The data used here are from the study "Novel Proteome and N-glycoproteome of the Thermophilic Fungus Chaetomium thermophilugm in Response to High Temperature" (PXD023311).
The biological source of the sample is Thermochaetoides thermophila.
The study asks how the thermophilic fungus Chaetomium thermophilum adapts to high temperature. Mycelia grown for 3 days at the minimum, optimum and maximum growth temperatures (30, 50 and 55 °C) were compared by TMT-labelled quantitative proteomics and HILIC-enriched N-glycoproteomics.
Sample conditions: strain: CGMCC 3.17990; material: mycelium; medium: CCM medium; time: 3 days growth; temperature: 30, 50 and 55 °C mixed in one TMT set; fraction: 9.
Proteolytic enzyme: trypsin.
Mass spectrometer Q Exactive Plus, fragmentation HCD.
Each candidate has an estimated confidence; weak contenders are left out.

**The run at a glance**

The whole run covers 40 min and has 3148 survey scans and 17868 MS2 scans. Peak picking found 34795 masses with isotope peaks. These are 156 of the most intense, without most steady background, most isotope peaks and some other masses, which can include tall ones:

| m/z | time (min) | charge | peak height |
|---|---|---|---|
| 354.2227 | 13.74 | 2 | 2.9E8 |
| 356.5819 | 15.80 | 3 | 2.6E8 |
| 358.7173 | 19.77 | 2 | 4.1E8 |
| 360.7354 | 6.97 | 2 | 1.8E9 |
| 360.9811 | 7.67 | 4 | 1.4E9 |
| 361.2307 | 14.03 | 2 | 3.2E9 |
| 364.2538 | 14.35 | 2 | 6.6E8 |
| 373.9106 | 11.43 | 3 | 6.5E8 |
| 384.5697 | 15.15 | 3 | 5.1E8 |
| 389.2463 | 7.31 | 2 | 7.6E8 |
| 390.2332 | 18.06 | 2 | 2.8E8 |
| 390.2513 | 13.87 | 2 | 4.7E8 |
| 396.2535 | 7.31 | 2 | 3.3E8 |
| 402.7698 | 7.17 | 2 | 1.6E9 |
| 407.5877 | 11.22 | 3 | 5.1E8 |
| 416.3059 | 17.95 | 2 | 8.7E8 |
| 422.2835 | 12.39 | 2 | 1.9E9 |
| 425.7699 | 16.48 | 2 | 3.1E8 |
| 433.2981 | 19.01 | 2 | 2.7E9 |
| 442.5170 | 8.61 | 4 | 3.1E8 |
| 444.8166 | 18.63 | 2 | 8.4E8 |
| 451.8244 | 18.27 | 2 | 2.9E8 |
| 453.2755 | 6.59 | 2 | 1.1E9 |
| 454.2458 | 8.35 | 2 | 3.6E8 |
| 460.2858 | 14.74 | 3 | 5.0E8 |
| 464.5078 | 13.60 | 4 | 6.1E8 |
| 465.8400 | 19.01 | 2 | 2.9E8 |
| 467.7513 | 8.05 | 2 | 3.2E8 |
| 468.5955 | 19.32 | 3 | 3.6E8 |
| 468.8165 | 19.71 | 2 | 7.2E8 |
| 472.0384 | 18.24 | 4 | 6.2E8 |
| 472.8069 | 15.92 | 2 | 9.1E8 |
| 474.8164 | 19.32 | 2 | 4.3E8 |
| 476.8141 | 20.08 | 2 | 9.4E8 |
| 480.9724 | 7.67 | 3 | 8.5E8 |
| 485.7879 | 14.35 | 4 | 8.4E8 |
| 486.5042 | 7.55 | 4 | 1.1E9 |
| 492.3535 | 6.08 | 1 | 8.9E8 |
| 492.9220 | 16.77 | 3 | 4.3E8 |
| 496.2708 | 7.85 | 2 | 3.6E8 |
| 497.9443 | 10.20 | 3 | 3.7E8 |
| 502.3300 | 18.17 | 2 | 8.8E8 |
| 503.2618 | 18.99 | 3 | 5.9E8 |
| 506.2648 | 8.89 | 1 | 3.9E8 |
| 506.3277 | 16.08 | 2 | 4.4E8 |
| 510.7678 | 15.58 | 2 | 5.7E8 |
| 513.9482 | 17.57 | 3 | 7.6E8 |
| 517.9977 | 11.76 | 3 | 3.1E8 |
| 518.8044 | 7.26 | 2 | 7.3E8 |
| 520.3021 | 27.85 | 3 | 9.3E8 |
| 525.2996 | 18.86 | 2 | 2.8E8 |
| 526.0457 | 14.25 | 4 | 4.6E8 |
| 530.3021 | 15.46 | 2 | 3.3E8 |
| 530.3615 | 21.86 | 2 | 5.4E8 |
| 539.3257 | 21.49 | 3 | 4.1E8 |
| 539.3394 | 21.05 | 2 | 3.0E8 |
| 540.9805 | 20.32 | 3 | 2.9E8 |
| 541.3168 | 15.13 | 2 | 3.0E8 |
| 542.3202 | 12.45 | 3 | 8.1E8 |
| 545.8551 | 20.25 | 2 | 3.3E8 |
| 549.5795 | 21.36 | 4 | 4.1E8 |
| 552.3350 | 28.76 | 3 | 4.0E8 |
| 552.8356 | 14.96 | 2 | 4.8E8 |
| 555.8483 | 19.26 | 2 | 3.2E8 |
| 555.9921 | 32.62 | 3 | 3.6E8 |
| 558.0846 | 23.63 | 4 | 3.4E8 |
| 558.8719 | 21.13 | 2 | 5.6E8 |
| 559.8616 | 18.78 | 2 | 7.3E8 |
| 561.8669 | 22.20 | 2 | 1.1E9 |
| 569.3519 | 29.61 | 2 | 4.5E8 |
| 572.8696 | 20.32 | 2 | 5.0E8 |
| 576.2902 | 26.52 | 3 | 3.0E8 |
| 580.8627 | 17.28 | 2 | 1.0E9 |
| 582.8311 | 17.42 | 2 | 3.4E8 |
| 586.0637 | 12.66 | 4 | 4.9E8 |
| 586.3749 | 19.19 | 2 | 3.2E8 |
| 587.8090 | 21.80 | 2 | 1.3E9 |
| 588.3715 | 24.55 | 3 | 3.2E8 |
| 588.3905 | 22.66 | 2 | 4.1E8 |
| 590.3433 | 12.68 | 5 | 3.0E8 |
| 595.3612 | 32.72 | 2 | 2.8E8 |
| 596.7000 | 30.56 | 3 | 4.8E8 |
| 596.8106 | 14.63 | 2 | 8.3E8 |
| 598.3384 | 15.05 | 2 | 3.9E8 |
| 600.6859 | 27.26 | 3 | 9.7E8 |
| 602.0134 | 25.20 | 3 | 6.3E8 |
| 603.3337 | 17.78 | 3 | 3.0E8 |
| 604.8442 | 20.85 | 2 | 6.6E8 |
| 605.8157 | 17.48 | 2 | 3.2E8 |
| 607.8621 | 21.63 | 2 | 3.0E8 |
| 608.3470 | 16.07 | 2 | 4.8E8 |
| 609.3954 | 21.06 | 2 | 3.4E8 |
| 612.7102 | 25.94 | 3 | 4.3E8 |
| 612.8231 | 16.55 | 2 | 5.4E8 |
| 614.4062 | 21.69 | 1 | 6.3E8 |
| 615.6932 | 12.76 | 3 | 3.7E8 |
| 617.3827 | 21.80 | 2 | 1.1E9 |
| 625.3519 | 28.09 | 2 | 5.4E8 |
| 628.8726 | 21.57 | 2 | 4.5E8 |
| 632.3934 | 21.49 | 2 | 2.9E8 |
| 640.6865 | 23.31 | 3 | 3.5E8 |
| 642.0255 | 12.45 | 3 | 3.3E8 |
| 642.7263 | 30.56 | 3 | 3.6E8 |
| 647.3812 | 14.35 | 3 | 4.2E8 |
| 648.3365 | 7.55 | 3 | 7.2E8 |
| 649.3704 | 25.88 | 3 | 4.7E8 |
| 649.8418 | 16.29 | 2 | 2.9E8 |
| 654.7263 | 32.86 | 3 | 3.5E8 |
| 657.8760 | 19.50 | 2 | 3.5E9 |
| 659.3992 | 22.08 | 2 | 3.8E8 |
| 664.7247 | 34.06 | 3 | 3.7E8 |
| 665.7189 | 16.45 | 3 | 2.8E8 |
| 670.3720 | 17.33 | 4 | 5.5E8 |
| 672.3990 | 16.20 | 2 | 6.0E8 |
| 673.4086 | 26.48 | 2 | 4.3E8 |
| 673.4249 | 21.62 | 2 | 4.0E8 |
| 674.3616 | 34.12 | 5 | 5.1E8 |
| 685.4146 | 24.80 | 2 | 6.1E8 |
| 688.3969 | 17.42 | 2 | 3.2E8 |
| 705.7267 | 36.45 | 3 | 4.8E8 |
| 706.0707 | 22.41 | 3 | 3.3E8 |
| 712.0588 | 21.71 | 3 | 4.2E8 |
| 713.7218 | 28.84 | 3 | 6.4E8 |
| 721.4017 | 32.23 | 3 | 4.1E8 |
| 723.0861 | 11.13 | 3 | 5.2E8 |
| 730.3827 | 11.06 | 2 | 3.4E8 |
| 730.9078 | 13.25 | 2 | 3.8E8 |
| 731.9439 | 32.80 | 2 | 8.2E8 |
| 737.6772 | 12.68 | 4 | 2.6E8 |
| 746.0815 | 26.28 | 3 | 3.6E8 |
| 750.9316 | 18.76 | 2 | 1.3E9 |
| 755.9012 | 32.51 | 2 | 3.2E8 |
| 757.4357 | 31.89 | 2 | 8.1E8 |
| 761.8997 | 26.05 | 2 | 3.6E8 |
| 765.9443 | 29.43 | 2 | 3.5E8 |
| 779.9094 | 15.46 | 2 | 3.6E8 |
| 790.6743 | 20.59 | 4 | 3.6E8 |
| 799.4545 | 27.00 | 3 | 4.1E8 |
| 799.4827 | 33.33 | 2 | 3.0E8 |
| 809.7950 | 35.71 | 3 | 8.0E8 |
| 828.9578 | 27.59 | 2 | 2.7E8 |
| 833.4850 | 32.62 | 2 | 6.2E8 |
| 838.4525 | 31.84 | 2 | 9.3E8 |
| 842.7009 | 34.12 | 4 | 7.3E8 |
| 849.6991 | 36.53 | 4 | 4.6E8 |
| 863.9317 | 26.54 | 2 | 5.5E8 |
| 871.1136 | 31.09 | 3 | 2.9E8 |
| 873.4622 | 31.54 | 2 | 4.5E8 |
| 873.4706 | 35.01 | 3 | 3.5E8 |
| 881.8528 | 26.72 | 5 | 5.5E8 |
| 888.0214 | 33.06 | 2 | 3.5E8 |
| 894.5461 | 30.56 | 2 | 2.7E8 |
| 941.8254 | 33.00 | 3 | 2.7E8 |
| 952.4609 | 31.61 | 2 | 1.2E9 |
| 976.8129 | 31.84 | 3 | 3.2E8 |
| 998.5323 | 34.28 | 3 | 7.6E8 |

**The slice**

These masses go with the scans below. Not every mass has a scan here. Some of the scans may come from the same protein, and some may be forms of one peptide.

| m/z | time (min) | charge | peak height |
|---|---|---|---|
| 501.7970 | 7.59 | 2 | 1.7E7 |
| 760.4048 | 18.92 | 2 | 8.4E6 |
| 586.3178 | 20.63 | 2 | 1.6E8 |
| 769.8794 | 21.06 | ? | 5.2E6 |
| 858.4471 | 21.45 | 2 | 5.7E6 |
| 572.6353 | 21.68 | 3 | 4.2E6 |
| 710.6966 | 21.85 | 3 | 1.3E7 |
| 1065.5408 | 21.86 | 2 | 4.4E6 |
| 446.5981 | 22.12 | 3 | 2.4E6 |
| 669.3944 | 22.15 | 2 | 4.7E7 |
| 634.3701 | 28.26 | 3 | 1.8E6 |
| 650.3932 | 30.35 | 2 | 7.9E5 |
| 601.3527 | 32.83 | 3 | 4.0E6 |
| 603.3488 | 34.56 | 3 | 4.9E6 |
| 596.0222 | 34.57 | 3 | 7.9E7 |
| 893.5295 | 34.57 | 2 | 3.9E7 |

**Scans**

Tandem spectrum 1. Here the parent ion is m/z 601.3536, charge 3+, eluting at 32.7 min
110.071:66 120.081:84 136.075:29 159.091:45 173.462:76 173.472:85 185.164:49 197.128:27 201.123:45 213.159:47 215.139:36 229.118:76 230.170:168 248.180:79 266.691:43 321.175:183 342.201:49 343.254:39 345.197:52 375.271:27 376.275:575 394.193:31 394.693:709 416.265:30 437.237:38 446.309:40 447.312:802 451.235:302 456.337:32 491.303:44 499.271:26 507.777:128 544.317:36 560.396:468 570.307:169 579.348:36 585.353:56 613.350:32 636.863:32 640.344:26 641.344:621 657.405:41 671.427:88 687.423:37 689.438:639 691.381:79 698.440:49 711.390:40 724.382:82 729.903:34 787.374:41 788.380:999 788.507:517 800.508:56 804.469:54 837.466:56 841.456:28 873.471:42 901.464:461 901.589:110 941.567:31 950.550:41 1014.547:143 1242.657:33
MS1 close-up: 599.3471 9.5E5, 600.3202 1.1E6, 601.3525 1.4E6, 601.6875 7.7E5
Match: (+229.16)-DPGAAM(+15.99)ILVELAK(+229.16), firm, 99%
Protein: methylmalonate-semialdehyde dehydrogenase (CoA acylating) (CTHT_0053600, G0SBH5, Chaetomium thermophilum)
Identified fragments: 185.164: internal LV-CO; 201.123: internal VE-CO; 213.159: internal LV; 229.118: internal VE; 230.170: whole tag; 342.201: internal LVE; 345.197: b1; 376.275: y1; 447.312: y2; 499.271: b3; 560.396: y3; 570.307: b4; 613.350: a5; 641.344: b5; 671.427: y4-H2O; 689.438: y4; 724.382: b6-CH4SO; 788.380: b6; 788.507: y5; 837.466: b7-CH4SO; 873.471: a7; 901.464: b7; 901.589: y6; 950.550: b8-CH4SO; 1014.547: b8; 1242.657: b10

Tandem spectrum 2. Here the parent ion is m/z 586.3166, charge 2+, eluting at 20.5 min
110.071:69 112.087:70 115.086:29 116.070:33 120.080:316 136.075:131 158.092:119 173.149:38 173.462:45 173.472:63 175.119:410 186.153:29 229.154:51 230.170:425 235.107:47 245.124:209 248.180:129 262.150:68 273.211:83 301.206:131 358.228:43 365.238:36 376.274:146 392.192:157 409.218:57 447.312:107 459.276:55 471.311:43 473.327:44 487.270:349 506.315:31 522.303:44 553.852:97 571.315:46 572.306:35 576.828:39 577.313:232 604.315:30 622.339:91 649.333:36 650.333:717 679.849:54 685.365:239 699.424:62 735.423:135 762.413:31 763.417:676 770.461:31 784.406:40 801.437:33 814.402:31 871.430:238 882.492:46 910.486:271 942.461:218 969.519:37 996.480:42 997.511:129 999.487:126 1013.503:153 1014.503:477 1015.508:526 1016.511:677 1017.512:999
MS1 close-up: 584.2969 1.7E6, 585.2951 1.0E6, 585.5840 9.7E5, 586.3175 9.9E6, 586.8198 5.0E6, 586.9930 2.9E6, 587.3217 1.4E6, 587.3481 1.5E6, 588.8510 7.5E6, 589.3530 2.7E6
Match: (+229.16)-AGEYIFSR, firm, 99%
Protein: methylmalonate-semialdehyde dehydrogenase (CoA acylating) (CTHT_0053600, G0SBH5, Chaetomium thermophilum)
Identified fragments: 112.087: immonium R-NH3; 120.080: immonium F; 136.075: immonium Y; 158.092: y1-NH3; 175.119: y1; 230.170: whole tag; 235.107: internal FS; 245.124: y2-NH3; 262.150: y2; 273.211: a1; 301.206: b1; 358.228: b2; 392.192: y3-NH3; 409.218: y3; 459.276: a3; 487.270: b3; 522.303: y4; 577.313: precursor-H2O^2+; 622.339: a4; 650.333: b4; 685.365: y5; 735.423: a5; 763.417: b5; 814.402: y6; 871.430: y7; 882.492: a6; 910.486: b6; 969.519: a7; 997.511: b7

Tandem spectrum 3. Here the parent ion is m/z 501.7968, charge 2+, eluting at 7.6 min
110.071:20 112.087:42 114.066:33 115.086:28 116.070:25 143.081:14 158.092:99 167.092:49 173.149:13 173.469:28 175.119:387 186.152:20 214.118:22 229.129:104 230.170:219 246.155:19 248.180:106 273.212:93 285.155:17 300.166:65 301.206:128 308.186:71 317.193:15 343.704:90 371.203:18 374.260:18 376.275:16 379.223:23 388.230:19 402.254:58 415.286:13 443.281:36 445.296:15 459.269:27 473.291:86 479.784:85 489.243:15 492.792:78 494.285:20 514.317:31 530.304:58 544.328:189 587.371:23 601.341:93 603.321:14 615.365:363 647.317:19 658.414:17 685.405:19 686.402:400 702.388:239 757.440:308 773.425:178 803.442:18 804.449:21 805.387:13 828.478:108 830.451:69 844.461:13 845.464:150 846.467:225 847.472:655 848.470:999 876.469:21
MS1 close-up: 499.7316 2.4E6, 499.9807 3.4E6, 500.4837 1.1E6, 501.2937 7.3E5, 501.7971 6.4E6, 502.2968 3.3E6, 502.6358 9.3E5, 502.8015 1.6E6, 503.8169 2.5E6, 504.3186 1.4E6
Match: (+229.16)-ATAAAAAAR, firm, 99%
Protein: Peptidase A1 domain-containing protein (CTHT_0050260, G0SBH2, Chaetomium thermophilum)
Identified fragments: 112.087: immonium R-NH3; 115.086: internal AA-CO; 143.081: internal AA; 158.092: y1-NH3; 175.119: y1; 214.118: internal AAA; 229.129: y2-NH3; 230.170: whole tag; 246.155: y2; 273.212: a1; 285.155: internal AAAA; 300.166: y3-NH3; 301.206: b1; 317.193: y3; 371.203: y4-NH3; 374.260: a2; 388.230: y4; 402.254: b2; 445.296: a3; 459.269: y5; 473.291: b3; 492.792: precursor-H2O^2+; 530.304: y6; 544.328: b4; 587.371: a5; 601.341: y7; 615.365: b5; 686.402: b6; 702.388: y8; 757.440: b7; 828.478: b8

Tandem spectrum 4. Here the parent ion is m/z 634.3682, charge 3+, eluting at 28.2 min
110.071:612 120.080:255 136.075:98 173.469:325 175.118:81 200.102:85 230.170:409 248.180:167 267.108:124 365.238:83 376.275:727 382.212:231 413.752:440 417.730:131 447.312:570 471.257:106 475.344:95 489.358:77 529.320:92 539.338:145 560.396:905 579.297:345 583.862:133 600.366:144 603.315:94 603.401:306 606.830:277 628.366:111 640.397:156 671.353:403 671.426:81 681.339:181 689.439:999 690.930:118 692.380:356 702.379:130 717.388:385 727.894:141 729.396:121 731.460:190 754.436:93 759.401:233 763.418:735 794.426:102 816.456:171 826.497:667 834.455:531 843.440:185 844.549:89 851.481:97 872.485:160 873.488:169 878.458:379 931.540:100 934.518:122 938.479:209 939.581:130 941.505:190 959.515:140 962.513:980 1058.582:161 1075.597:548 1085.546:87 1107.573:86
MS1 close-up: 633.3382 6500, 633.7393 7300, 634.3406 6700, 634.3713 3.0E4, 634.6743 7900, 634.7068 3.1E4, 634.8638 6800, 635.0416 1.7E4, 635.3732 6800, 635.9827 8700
Match: (+229.16)-YADLAAQLHELAK(+229.16), firm, 99%
Protein: Kinetochore protein (CTHT_0052230, G0SDL7, Chaetomium thermophilum)
Identified fragments: 110.071: immonium H; 136.075: immonium Y; 200.102: internal AQ; 230.170: whole tag; 267.108: internal HE; 365.238: a1; 376.275: y1; 413.752: y5^2+; 447.312: y2; 560.396: y3; 579.297: b3; 606.830: b9^2+; 628.366: precursor-H2O^3+; 671.353: b10^2+; 671.426: y4-H2O; 689.439: y4; 692.380: b4; 727.894: b11^2+; 763.418: b5; 826.497: y5; 834.455: b6; 934.518: a7; 939.581: y6; 962.513: b7; 1075.597: b8
Likely also present: (+229.16)-YGSGSLSGFVSQDVLR, 3+, precursor 634.33. Ions: 175.118: y1; 681.339: b5; 717.388: y6; 794.426: b6; 816.456: y7; 938.479: b8; 1085.546: b9; 1107.573: y10

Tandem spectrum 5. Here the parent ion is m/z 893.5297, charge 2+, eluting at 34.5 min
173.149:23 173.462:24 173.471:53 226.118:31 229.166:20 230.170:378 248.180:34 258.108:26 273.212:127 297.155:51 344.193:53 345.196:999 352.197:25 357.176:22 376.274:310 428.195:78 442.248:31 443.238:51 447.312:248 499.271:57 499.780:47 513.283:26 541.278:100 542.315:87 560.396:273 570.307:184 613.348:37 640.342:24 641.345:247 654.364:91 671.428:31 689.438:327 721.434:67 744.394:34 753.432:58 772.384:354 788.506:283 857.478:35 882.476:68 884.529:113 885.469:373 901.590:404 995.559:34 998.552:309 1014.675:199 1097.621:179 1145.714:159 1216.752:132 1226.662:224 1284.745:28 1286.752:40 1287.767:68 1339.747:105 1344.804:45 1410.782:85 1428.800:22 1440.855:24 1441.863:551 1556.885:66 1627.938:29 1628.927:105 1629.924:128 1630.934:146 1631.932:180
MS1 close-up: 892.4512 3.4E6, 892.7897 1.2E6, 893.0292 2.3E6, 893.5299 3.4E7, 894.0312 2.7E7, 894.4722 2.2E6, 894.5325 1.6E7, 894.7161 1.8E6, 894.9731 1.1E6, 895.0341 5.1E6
Against scan 1, this peptide measures about 15.99 Da lighter. Recurring here: that scan's b4, b5, y1, y2, y3, y4, y5 and y6. Moved by the same mass: scan 1's b6 to 772.384, b7 to 885.469, b8 to 998.552, b10 to 1226.662.
Match: (+229.16)-DPGAAMILVELAK(+229.16), firm, 99%
Protein: methylmalonate-semialdehyde dehydrogenase (CoA acylating) (CTHT_0053600, G0SBH5, Chaetomium thermophilum)
Identified fragments: 226.118: internal PGA; 230.170: whole tag; 297.155: internal PGAA; 345.196: b1; 376.274: y1; 428.195: internal PGAAM; 442.248: b2; 447.312: y2; 499.271: b3; 541.278: internal PGAAMI; 542.315: a4; 560.396: y3; 570.307: b4; 613.348: a5; 641.345: b5; 671.428: y4-H2O; 689.438: y4; 721.434: y12^2+; 744.394: a6; 772.384: b6; 788.506: y5; 857.478: a7; 884.529: precursor-H2O^2+; 885.469: b7; 901.590: y6; 998.552: b8; 1014.675: y7; 1097.621: b9; 1145.714: y8; 1216.752: y9; 1226.662: b10; 1339.747: b11; 1344.804: y11; 1410.782: b12; 1441.863: y12

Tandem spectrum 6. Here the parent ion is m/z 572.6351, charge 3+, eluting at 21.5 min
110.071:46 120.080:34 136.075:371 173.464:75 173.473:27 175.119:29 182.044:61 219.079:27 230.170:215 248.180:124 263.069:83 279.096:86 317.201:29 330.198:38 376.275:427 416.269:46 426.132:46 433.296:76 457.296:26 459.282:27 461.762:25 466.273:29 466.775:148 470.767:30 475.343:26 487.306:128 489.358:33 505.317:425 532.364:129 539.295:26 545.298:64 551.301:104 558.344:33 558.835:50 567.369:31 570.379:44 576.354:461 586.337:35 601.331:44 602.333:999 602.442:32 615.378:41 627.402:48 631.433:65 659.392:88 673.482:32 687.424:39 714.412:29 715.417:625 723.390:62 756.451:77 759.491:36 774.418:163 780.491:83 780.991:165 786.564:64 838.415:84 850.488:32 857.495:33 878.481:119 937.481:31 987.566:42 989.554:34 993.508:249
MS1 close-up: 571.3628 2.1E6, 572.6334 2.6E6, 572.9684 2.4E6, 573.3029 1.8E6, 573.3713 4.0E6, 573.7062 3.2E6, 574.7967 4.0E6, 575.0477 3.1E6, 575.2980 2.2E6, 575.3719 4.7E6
Match: (+229.16)-SVADIYDM(+15.99)AEK(+229.16), firm, 99%
Protein: Methyltransferase-like protein (CTHT_0058360, G0SCT5, Chaetomium thermophilum)
Identified fragments: 136.075: immonium Y; 219.079: internal M(+15.99)A; 230.170: whole tag; 263.069: internal DM(+15.99); 279.096: internal YD; 317.201: b1; 376.275: y1; 416.269: b2; 426.132: internal YDM(+15.99); 487.306: b3; 505.317: y2; 551.301: precursor-CH4SO^3+; 558.344: y3-H2O; 576.354: y3; 602.333: b4; 659.392: y4-CH4SO; 687.424: a5; 715.417: b5; 723.390: y4; 774.418: y5-CH4SO; 838.415: y5; 850.488: a6; 878.481: b6; 937.481: y6-CH4SO; 993.508: b7

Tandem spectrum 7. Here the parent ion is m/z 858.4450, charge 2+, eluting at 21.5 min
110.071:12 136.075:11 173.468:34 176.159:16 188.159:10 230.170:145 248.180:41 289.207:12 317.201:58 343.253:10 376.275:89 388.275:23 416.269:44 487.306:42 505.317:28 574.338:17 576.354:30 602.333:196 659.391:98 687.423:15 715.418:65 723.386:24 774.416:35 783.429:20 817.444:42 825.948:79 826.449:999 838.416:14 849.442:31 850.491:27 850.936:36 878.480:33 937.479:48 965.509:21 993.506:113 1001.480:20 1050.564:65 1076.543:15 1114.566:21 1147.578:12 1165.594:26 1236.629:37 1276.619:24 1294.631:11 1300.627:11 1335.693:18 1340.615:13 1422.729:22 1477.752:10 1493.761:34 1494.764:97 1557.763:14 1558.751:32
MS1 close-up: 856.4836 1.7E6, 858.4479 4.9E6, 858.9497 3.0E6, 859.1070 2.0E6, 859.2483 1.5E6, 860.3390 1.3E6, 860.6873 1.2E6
Same neutral mass as scan 6, at another charge and at about the same time. The peaks in common include that scan's b5, b6, b7, y1, y2, y3, y4 and y5.
Match: (+229.16)-SVADIYDM(+15.99)AEK(+229.16), firm, 99%
Protein: Methyltransferase-like protein (CTHT_0058360, G0SCT5, Chaetomium thermophilum)
Identified fragments: 136.075: immonium Y; 230.170: whole tag; 289.207: a1; 317.201: b1; 376.275: y1; 388.275: a2; 416.269: b2; 487.306: b3; 505.317: y2; 574.338: a4; 576.354: y3; 602.333: b4; 659.391: y4-CH4SO; 687.423: a5; 715.418: b5; 723.386: y4; 774.416: y5-CH4SO; 826.449: precursor-CH4SO^2+; 838.416: y5; 849.442: precursor-H2O^2+; 878.480: b6; 937.479: y6-CH4SO; 965.509: a7; 993.506: b7; 1001.480: y6; 1050.564: y7-CH4SO; 1076.543: b8-CH4SO; 1114.566: y7; 1147.578: b9-CH4SO; 1165.594: y8-CH4SO; 1236.629: y9-CH4SO; 1276.619: b10-CH4SO; 1300.627: y9; 1335.693: y10-CH4SO; 1340.615: b10

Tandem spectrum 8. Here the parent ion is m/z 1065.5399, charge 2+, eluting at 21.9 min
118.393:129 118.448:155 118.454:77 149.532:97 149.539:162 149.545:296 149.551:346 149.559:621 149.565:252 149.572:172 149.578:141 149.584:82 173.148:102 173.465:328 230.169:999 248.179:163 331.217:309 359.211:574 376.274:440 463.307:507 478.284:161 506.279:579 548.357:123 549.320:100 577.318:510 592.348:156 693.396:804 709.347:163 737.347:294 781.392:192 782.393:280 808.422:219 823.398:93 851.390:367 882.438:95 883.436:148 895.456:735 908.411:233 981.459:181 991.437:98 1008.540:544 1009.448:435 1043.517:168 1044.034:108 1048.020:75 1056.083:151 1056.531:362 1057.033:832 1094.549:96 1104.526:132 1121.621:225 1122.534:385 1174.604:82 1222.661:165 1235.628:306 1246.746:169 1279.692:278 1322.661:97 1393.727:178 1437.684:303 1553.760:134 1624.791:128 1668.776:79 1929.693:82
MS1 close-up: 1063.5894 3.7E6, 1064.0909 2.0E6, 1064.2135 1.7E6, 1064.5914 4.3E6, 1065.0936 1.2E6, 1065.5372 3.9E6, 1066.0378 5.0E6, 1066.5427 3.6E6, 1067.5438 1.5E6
Match: (+229.16)-EFAC(+57.02)NGTIISDTESK(+229.16), firm, 99%
Protein: SUI1 domain-containing protein (CTHT_0011990, G0S115, Chaetomium thermophilum)
Identified fragments: 230.169: whole tag; 331.217: a1; 359.211: b1; 376.274: y1; 463.307: y2; 478.284: a2; 506.279: b2; 549.320: a3; 577.318: b3; 592.348: y3; 693.396: y4; 709.347: a4; 737.347: b4; 808.422: y5; 823.398: a5; 851.390: b5; 895.456: y6; 908.411: b6; 981.459: a7; 991.437: b7-H2O; 1008.540: y7; 1009.448: b7; 1056.531: precursor-H2O^2+; 1057.033: precursor-NH3^2+; 1094.549: a8; 1104.526: b8-H2O; 1121.621: y8; 1122.534: b8; 1222.661: y9; 1235.628: b9; 1279.692: y10; 1322.661: b10; 1393.727: y11; 1437.684: b11; 1553.760: y12; 1624.791: y13

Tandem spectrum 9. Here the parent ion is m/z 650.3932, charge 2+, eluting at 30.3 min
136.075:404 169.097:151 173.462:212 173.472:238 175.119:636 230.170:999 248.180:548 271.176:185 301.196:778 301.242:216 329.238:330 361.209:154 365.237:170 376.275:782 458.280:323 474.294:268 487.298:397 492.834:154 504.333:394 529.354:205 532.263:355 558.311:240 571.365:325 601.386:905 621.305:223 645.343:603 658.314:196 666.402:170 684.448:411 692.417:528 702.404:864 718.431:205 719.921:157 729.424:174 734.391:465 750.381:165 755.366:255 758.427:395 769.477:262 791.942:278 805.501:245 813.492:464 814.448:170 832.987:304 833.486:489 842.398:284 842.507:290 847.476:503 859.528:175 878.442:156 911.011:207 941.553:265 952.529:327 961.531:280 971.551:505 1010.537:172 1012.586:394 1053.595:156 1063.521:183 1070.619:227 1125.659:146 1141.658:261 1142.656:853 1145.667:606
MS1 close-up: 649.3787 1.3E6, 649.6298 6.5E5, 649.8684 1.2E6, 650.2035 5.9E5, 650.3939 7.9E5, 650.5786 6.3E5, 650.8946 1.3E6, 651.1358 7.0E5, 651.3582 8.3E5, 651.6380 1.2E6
Match: (+229.16)-VELIEQALR, firm, 99%
Protein: OPA3-like protein (CTHT_0054020, G0SBL6, Chaetomium thermophilum)
Identified fragments: 175.119: y1; 230.170: whole tag; 271.176: y2-NH3; 301.242: a1; 329.238: b1; 458.280: b2; 487.298: y4; 571.365: b3; 684.448: b4; 729.424: y6; 813.492: b5; 842.507: y7; 941.553: b6; 971.551: y8; 1012.586: b7; 1125.659: b8

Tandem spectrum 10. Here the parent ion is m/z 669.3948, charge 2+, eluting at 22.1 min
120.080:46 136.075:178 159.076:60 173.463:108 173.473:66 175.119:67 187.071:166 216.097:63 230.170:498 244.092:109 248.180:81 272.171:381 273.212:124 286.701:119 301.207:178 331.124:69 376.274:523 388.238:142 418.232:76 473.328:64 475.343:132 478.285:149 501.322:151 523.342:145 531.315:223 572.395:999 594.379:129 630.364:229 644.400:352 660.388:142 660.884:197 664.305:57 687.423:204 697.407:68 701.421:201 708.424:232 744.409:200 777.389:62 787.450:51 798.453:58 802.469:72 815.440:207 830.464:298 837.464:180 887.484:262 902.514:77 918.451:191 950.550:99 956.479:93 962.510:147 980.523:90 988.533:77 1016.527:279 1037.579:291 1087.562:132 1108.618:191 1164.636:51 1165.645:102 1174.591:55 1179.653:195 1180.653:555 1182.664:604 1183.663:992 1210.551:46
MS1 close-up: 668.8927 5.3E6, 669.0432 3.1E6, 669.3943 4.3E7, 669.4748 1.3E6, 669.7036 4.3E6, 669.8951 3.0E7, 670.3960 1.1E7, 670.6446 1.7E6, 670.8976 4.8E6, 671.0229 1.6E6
Match: (+229.16)-ASLENAFK(+229.16), firm, 99%
Protein: Translocation protein SEC62 (CTHT_0038490, G0S8L3, Chaetomium thermophilum)
Identified fragments: 120.080: immonium F; 230.170: whole tag; 273.212: a1; 301.207: b1; 376.274: y1; 388.238: b2; 473.328: a3; 501.322: b3; 523.342: y2; 594.379: y3; 630.364: b4; 660.388: precursor-H2O^2+; 660.884: precursor-NH3^2+; 708.424: y4; 744.409: b5; 787.450: a6; 815.440: b6; 837.464: y5; 950.550: y6; 962.510: b7; 1037.579: y7

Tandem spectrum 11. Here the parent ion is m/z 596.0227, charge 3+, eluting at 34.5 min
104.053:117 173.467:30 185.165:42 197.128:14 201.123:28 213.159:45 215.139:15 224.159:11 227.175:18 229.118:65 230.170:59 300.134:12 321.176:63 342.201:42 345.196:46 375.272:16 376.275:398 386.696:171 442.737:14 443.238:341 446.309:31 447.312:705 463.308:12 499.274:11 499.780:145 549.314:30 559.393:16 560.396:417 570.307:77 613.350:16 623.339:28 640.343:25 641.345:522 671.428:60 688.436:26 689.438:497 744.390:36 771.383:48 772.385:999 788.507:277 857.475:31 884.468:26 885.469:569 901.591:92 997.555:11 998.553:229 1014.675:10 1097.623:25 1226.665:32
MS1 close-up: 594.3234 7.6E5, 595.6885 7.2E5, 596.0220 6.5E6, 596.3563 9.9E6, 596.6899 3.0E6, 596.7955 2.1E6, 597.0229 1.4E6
Same neutral mass as scan 5, in a different charge state and at about the same time. Recurring here: that scan's b10, y1, y2, y3, y4, y5, y6 and y7.
Match: (+229.16)-DPGAAMILVELAK(+229.16), firm, 99%
Protein: methylmalonate-semialdehyde dehydrogenase (CoA acylating) (CTHT_0053600, G0SBH5, Chaetomium thermophilum)
Identified fragments: 104.053: immonium M; 185.165: internal LV-CO; 201.123: internal VE-CO; 213.159: internal LV; 224.159: y2^2+; 227.175: internal IL; 229.118: internal VE; 230.170: whole tag; 342.201: internal LVE; 345.196: b1; 376.275: y1; 447.312: y2; 499.274: b3; 560.396: y3; 570.307: b4; 613.350: a5; 623.339: b5-H2O; 641.345: b5; 671.428: y4-H2O; 689.438: y4; 744.390: a6; 772.385: b6; 788.507: y5; 857.475: a7; 885.469: b7; 901.591: y6; 998.553: b8; 1014.675: y7; 1097.623: b9; 1226.665: b10

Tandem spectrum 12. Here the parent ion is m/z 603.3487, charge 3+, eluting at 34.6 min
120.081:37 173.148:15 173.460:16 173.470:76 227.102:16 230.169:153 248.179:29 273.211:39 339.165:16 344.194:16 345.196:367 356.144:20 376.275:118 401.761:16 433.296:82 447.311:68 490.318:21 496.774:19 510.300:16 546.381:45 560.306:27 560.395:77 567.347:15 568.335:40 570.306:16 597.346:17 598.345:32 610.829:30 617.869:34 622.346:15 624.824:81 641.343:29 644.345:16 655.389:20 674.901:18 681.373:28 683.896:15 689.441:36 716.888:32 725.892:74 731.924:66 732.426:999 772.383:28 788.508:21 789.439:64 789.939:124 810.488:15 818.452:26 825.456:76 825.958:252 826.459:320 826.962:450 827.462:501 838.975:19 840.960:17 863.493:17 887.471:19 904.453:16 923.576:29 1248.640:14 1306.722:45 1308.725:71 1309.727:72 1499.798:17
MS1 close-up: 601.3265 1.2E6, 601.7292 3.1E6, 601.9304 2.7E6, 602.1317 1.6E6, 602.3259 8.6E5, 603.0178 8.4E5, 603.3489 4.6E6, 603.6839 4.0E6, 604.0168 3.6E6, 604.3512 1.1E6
Against scan 11, this peptide measures about 21.98 Da heavier. The peaks in common include that scan's b1, b4, b5, b6, y1, y2 and y3. Shifted by that mass: scan 11's b10 to 1248.640, y5 to 810.488, y6 to 923.576.
Match: (+229.16)-DPGAAMILVELAK(+229.16) with a sodium ion in place of a proton (+21.982 Da) (unlocalised), good, 90%
Protein: methylmalonate-semialdehyde dehydrogenase (CoA acylating) (CTHT_0053600, G0SBH5, Chaetomium thermophilum)
Identified fragments: 230.169: whole tag; 345.196: b1; 376.275: y1; 447.311: y2; 560.395: y3; 570.306: b4; 597.346: precursor-H2O^3+; 641.343: b5; 655.389: y10^2+; 683.896: y11^2+; 732.426: y12^2+; 772.383: b6; 810.488: y5; 923.576: y6; 1248.640: b10

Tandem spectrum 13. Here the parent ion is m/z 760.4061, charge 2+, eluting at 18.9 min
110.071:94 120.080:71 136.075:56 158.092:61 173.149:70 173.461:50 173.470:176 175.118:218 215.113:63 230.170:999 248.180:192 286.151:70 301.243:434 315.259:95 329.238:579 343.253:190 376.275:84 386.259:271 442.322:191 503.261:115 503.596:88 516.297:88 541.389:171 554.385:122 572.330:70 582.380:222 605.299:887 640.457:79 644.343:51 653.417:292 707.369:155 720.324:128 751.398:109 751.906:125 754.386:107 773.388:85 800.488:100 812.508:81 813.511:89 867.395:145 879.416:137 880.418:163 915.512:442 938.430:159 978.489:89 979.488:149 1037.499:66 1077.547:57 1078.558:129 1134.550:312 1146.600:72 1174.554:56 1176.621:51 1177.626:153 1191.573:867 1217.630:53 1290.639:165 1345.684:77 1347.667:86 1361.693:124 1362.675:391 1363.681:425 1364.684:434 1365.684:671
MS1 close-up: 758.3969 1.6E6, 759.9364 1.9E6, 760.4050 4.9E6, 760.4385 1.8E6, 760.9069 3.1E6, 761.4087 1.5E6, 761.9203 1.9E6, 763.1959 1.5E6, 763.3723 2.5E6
Match: (+229.16)-VGPVAFDSGSAAGR, firm, 99%
Protein: RNA polymerase II subunit A C-terminal domain phosphatase SSU72 (CTHT_0060370, G0SF07, Chaetomium thermophilum)
Identified fragments: 120.080: immonium F; 158.092: y1-NH3; 175.118: y1; 215.113: y2-NH3; 230.170: whole tag; 286.151: y3-NH3; 301.243: a1; 329.238: b1; 386.259: b2; 554.385: a4; 582.380: b4; 605.299: y7; 653.417: b5; 720.324: y8; 751.398: precursor-H2O^2+; 800.488: b6; 867.395: y9; 915.512: b7; 938.430: y10; 1037.499: y11; 1134.550: y12; 1146.600: b10; 1174.554: y13-NH3; 1191.573: y13; 1217.630: b11; 1345.684: b13
Likely also present: (+229.16)-IVVVGDGGC(+57.02)GK(+229.16), 2+, precursor 759.94. Ions: 376.275: y1; 442.322: b2; 541.389: b3; 640.457: b4; 707.369: y5; 812.508: b6; 879.416: y7; 978.489: y8; 1077.547: y9; 1176.621: y10

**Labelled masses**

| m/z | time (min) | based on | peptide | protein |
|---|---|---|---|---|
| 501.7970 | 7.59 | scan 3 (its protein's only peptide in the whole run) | (+229.16)-ATAAAAAAR | Peptidase A1 domain-containing protein (G0SBH2) (rests on one peptide) |
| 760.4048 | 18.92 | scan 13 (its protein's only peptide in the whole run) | (+229.16)-VGPVAFDSGSAAGR | RNA polymerase II subunit A C-terminal domain phosphatase SSU72 (G0SF07) (rests on one peptide) |
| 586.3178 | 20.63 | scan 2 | (+229.16)-AGEYIFSR | methylmalonate-semialdehyde dehydrogenase (CoA acylating) (G0SBH5) |
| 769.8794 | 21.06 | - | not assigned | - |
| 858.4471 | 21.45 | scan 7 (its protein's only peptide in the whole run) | (+229.16)-SVADIYDM(+15.99)AEK(+229.16) | Methyltransferase-like protein (G0SCT5) (rests on one peptide) |
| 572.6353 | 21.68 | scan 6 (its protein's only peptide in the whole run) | (+229.16)-SVADIYDM(+15.99)AEK(+229.16) | Methyltransferase-like protein (G0SCT5) (rests on one peptide) |
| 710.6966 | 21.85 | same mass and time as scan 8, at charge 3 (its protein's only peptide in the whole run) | (+229.16)-EFAC(+57.02)NGTIISDTESK(+229.16) | SUI1 domain-containing protein (G0S115) (rests on one peptide) |
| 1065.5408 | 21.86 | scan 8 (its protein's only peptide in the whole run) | (+229.16)-EFAC(+57.02)NGTIISDTESK(+229.16) | SUI1 domain-containing protein (G0S115) (rests on one peptide) |
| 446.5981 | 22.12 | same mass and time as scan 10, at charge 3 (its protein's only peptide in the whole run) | (+229.16)-ASLENAFK(+229.16) | Translocation protein SEC62 (G0S8L3) (rests on one peptide) |
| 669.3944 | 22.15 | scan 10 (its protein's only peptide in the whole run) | (+229.16)-ASLENAFK(+229.16) | Translocation protein SEC62 (G0S8L3) (rests on one peptide) |
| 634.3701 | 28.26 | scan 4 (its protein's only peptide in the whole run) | (+229.16)-YADLAAQLHELAK(+229.16) | Kinetochore protein (G0SDL7) (rests on one peptide) |
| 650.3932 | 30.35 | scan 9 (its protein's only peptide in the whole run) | (+229.16)-VELIEQALR | OPA3-like protein (G0SBL6) (rests on one peptide) |
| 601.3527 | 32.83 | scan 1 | (+229.16)-DPGAAM(+15.99)ILVELAK(+229.16) | methylmalonate-semialdehyde dehydrogenase (CoA acylating) (G0SBH5) |
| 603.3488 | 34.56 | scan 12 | (+229.16)-DPGAAMILVELAK(+229.16) with a sodium ion in place of a proton (+21.982 Da) (unlocalised) | methylmalonate-semialdehyde dehydrogenase (CoA acylating) (G0SBH5) |
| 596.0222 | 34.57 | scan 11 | (+229.16)-DPGAAMILVELAK(+229.16) | methylmalonate-semialdehyde dehydrogenase (CoA acylating) (G0SBH5) |
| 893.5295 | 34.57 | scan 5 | (+229.16)-DPGAAMILVELAK(+229.16) | methylmalonate-semialdehyde dehydrogenase (CoA acylating) (G0SBH5) |

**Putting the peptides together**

- Scans 1, 2, 5, 11 and 12: 2 peptides of methylmalonate-semialdehyde dehydrogenase (CoA acylating) (CTHT_0053600, G0SBH5, Chaetomium thermophilum). These scans cover residues 267-279 and 318-325 of its 589 residues.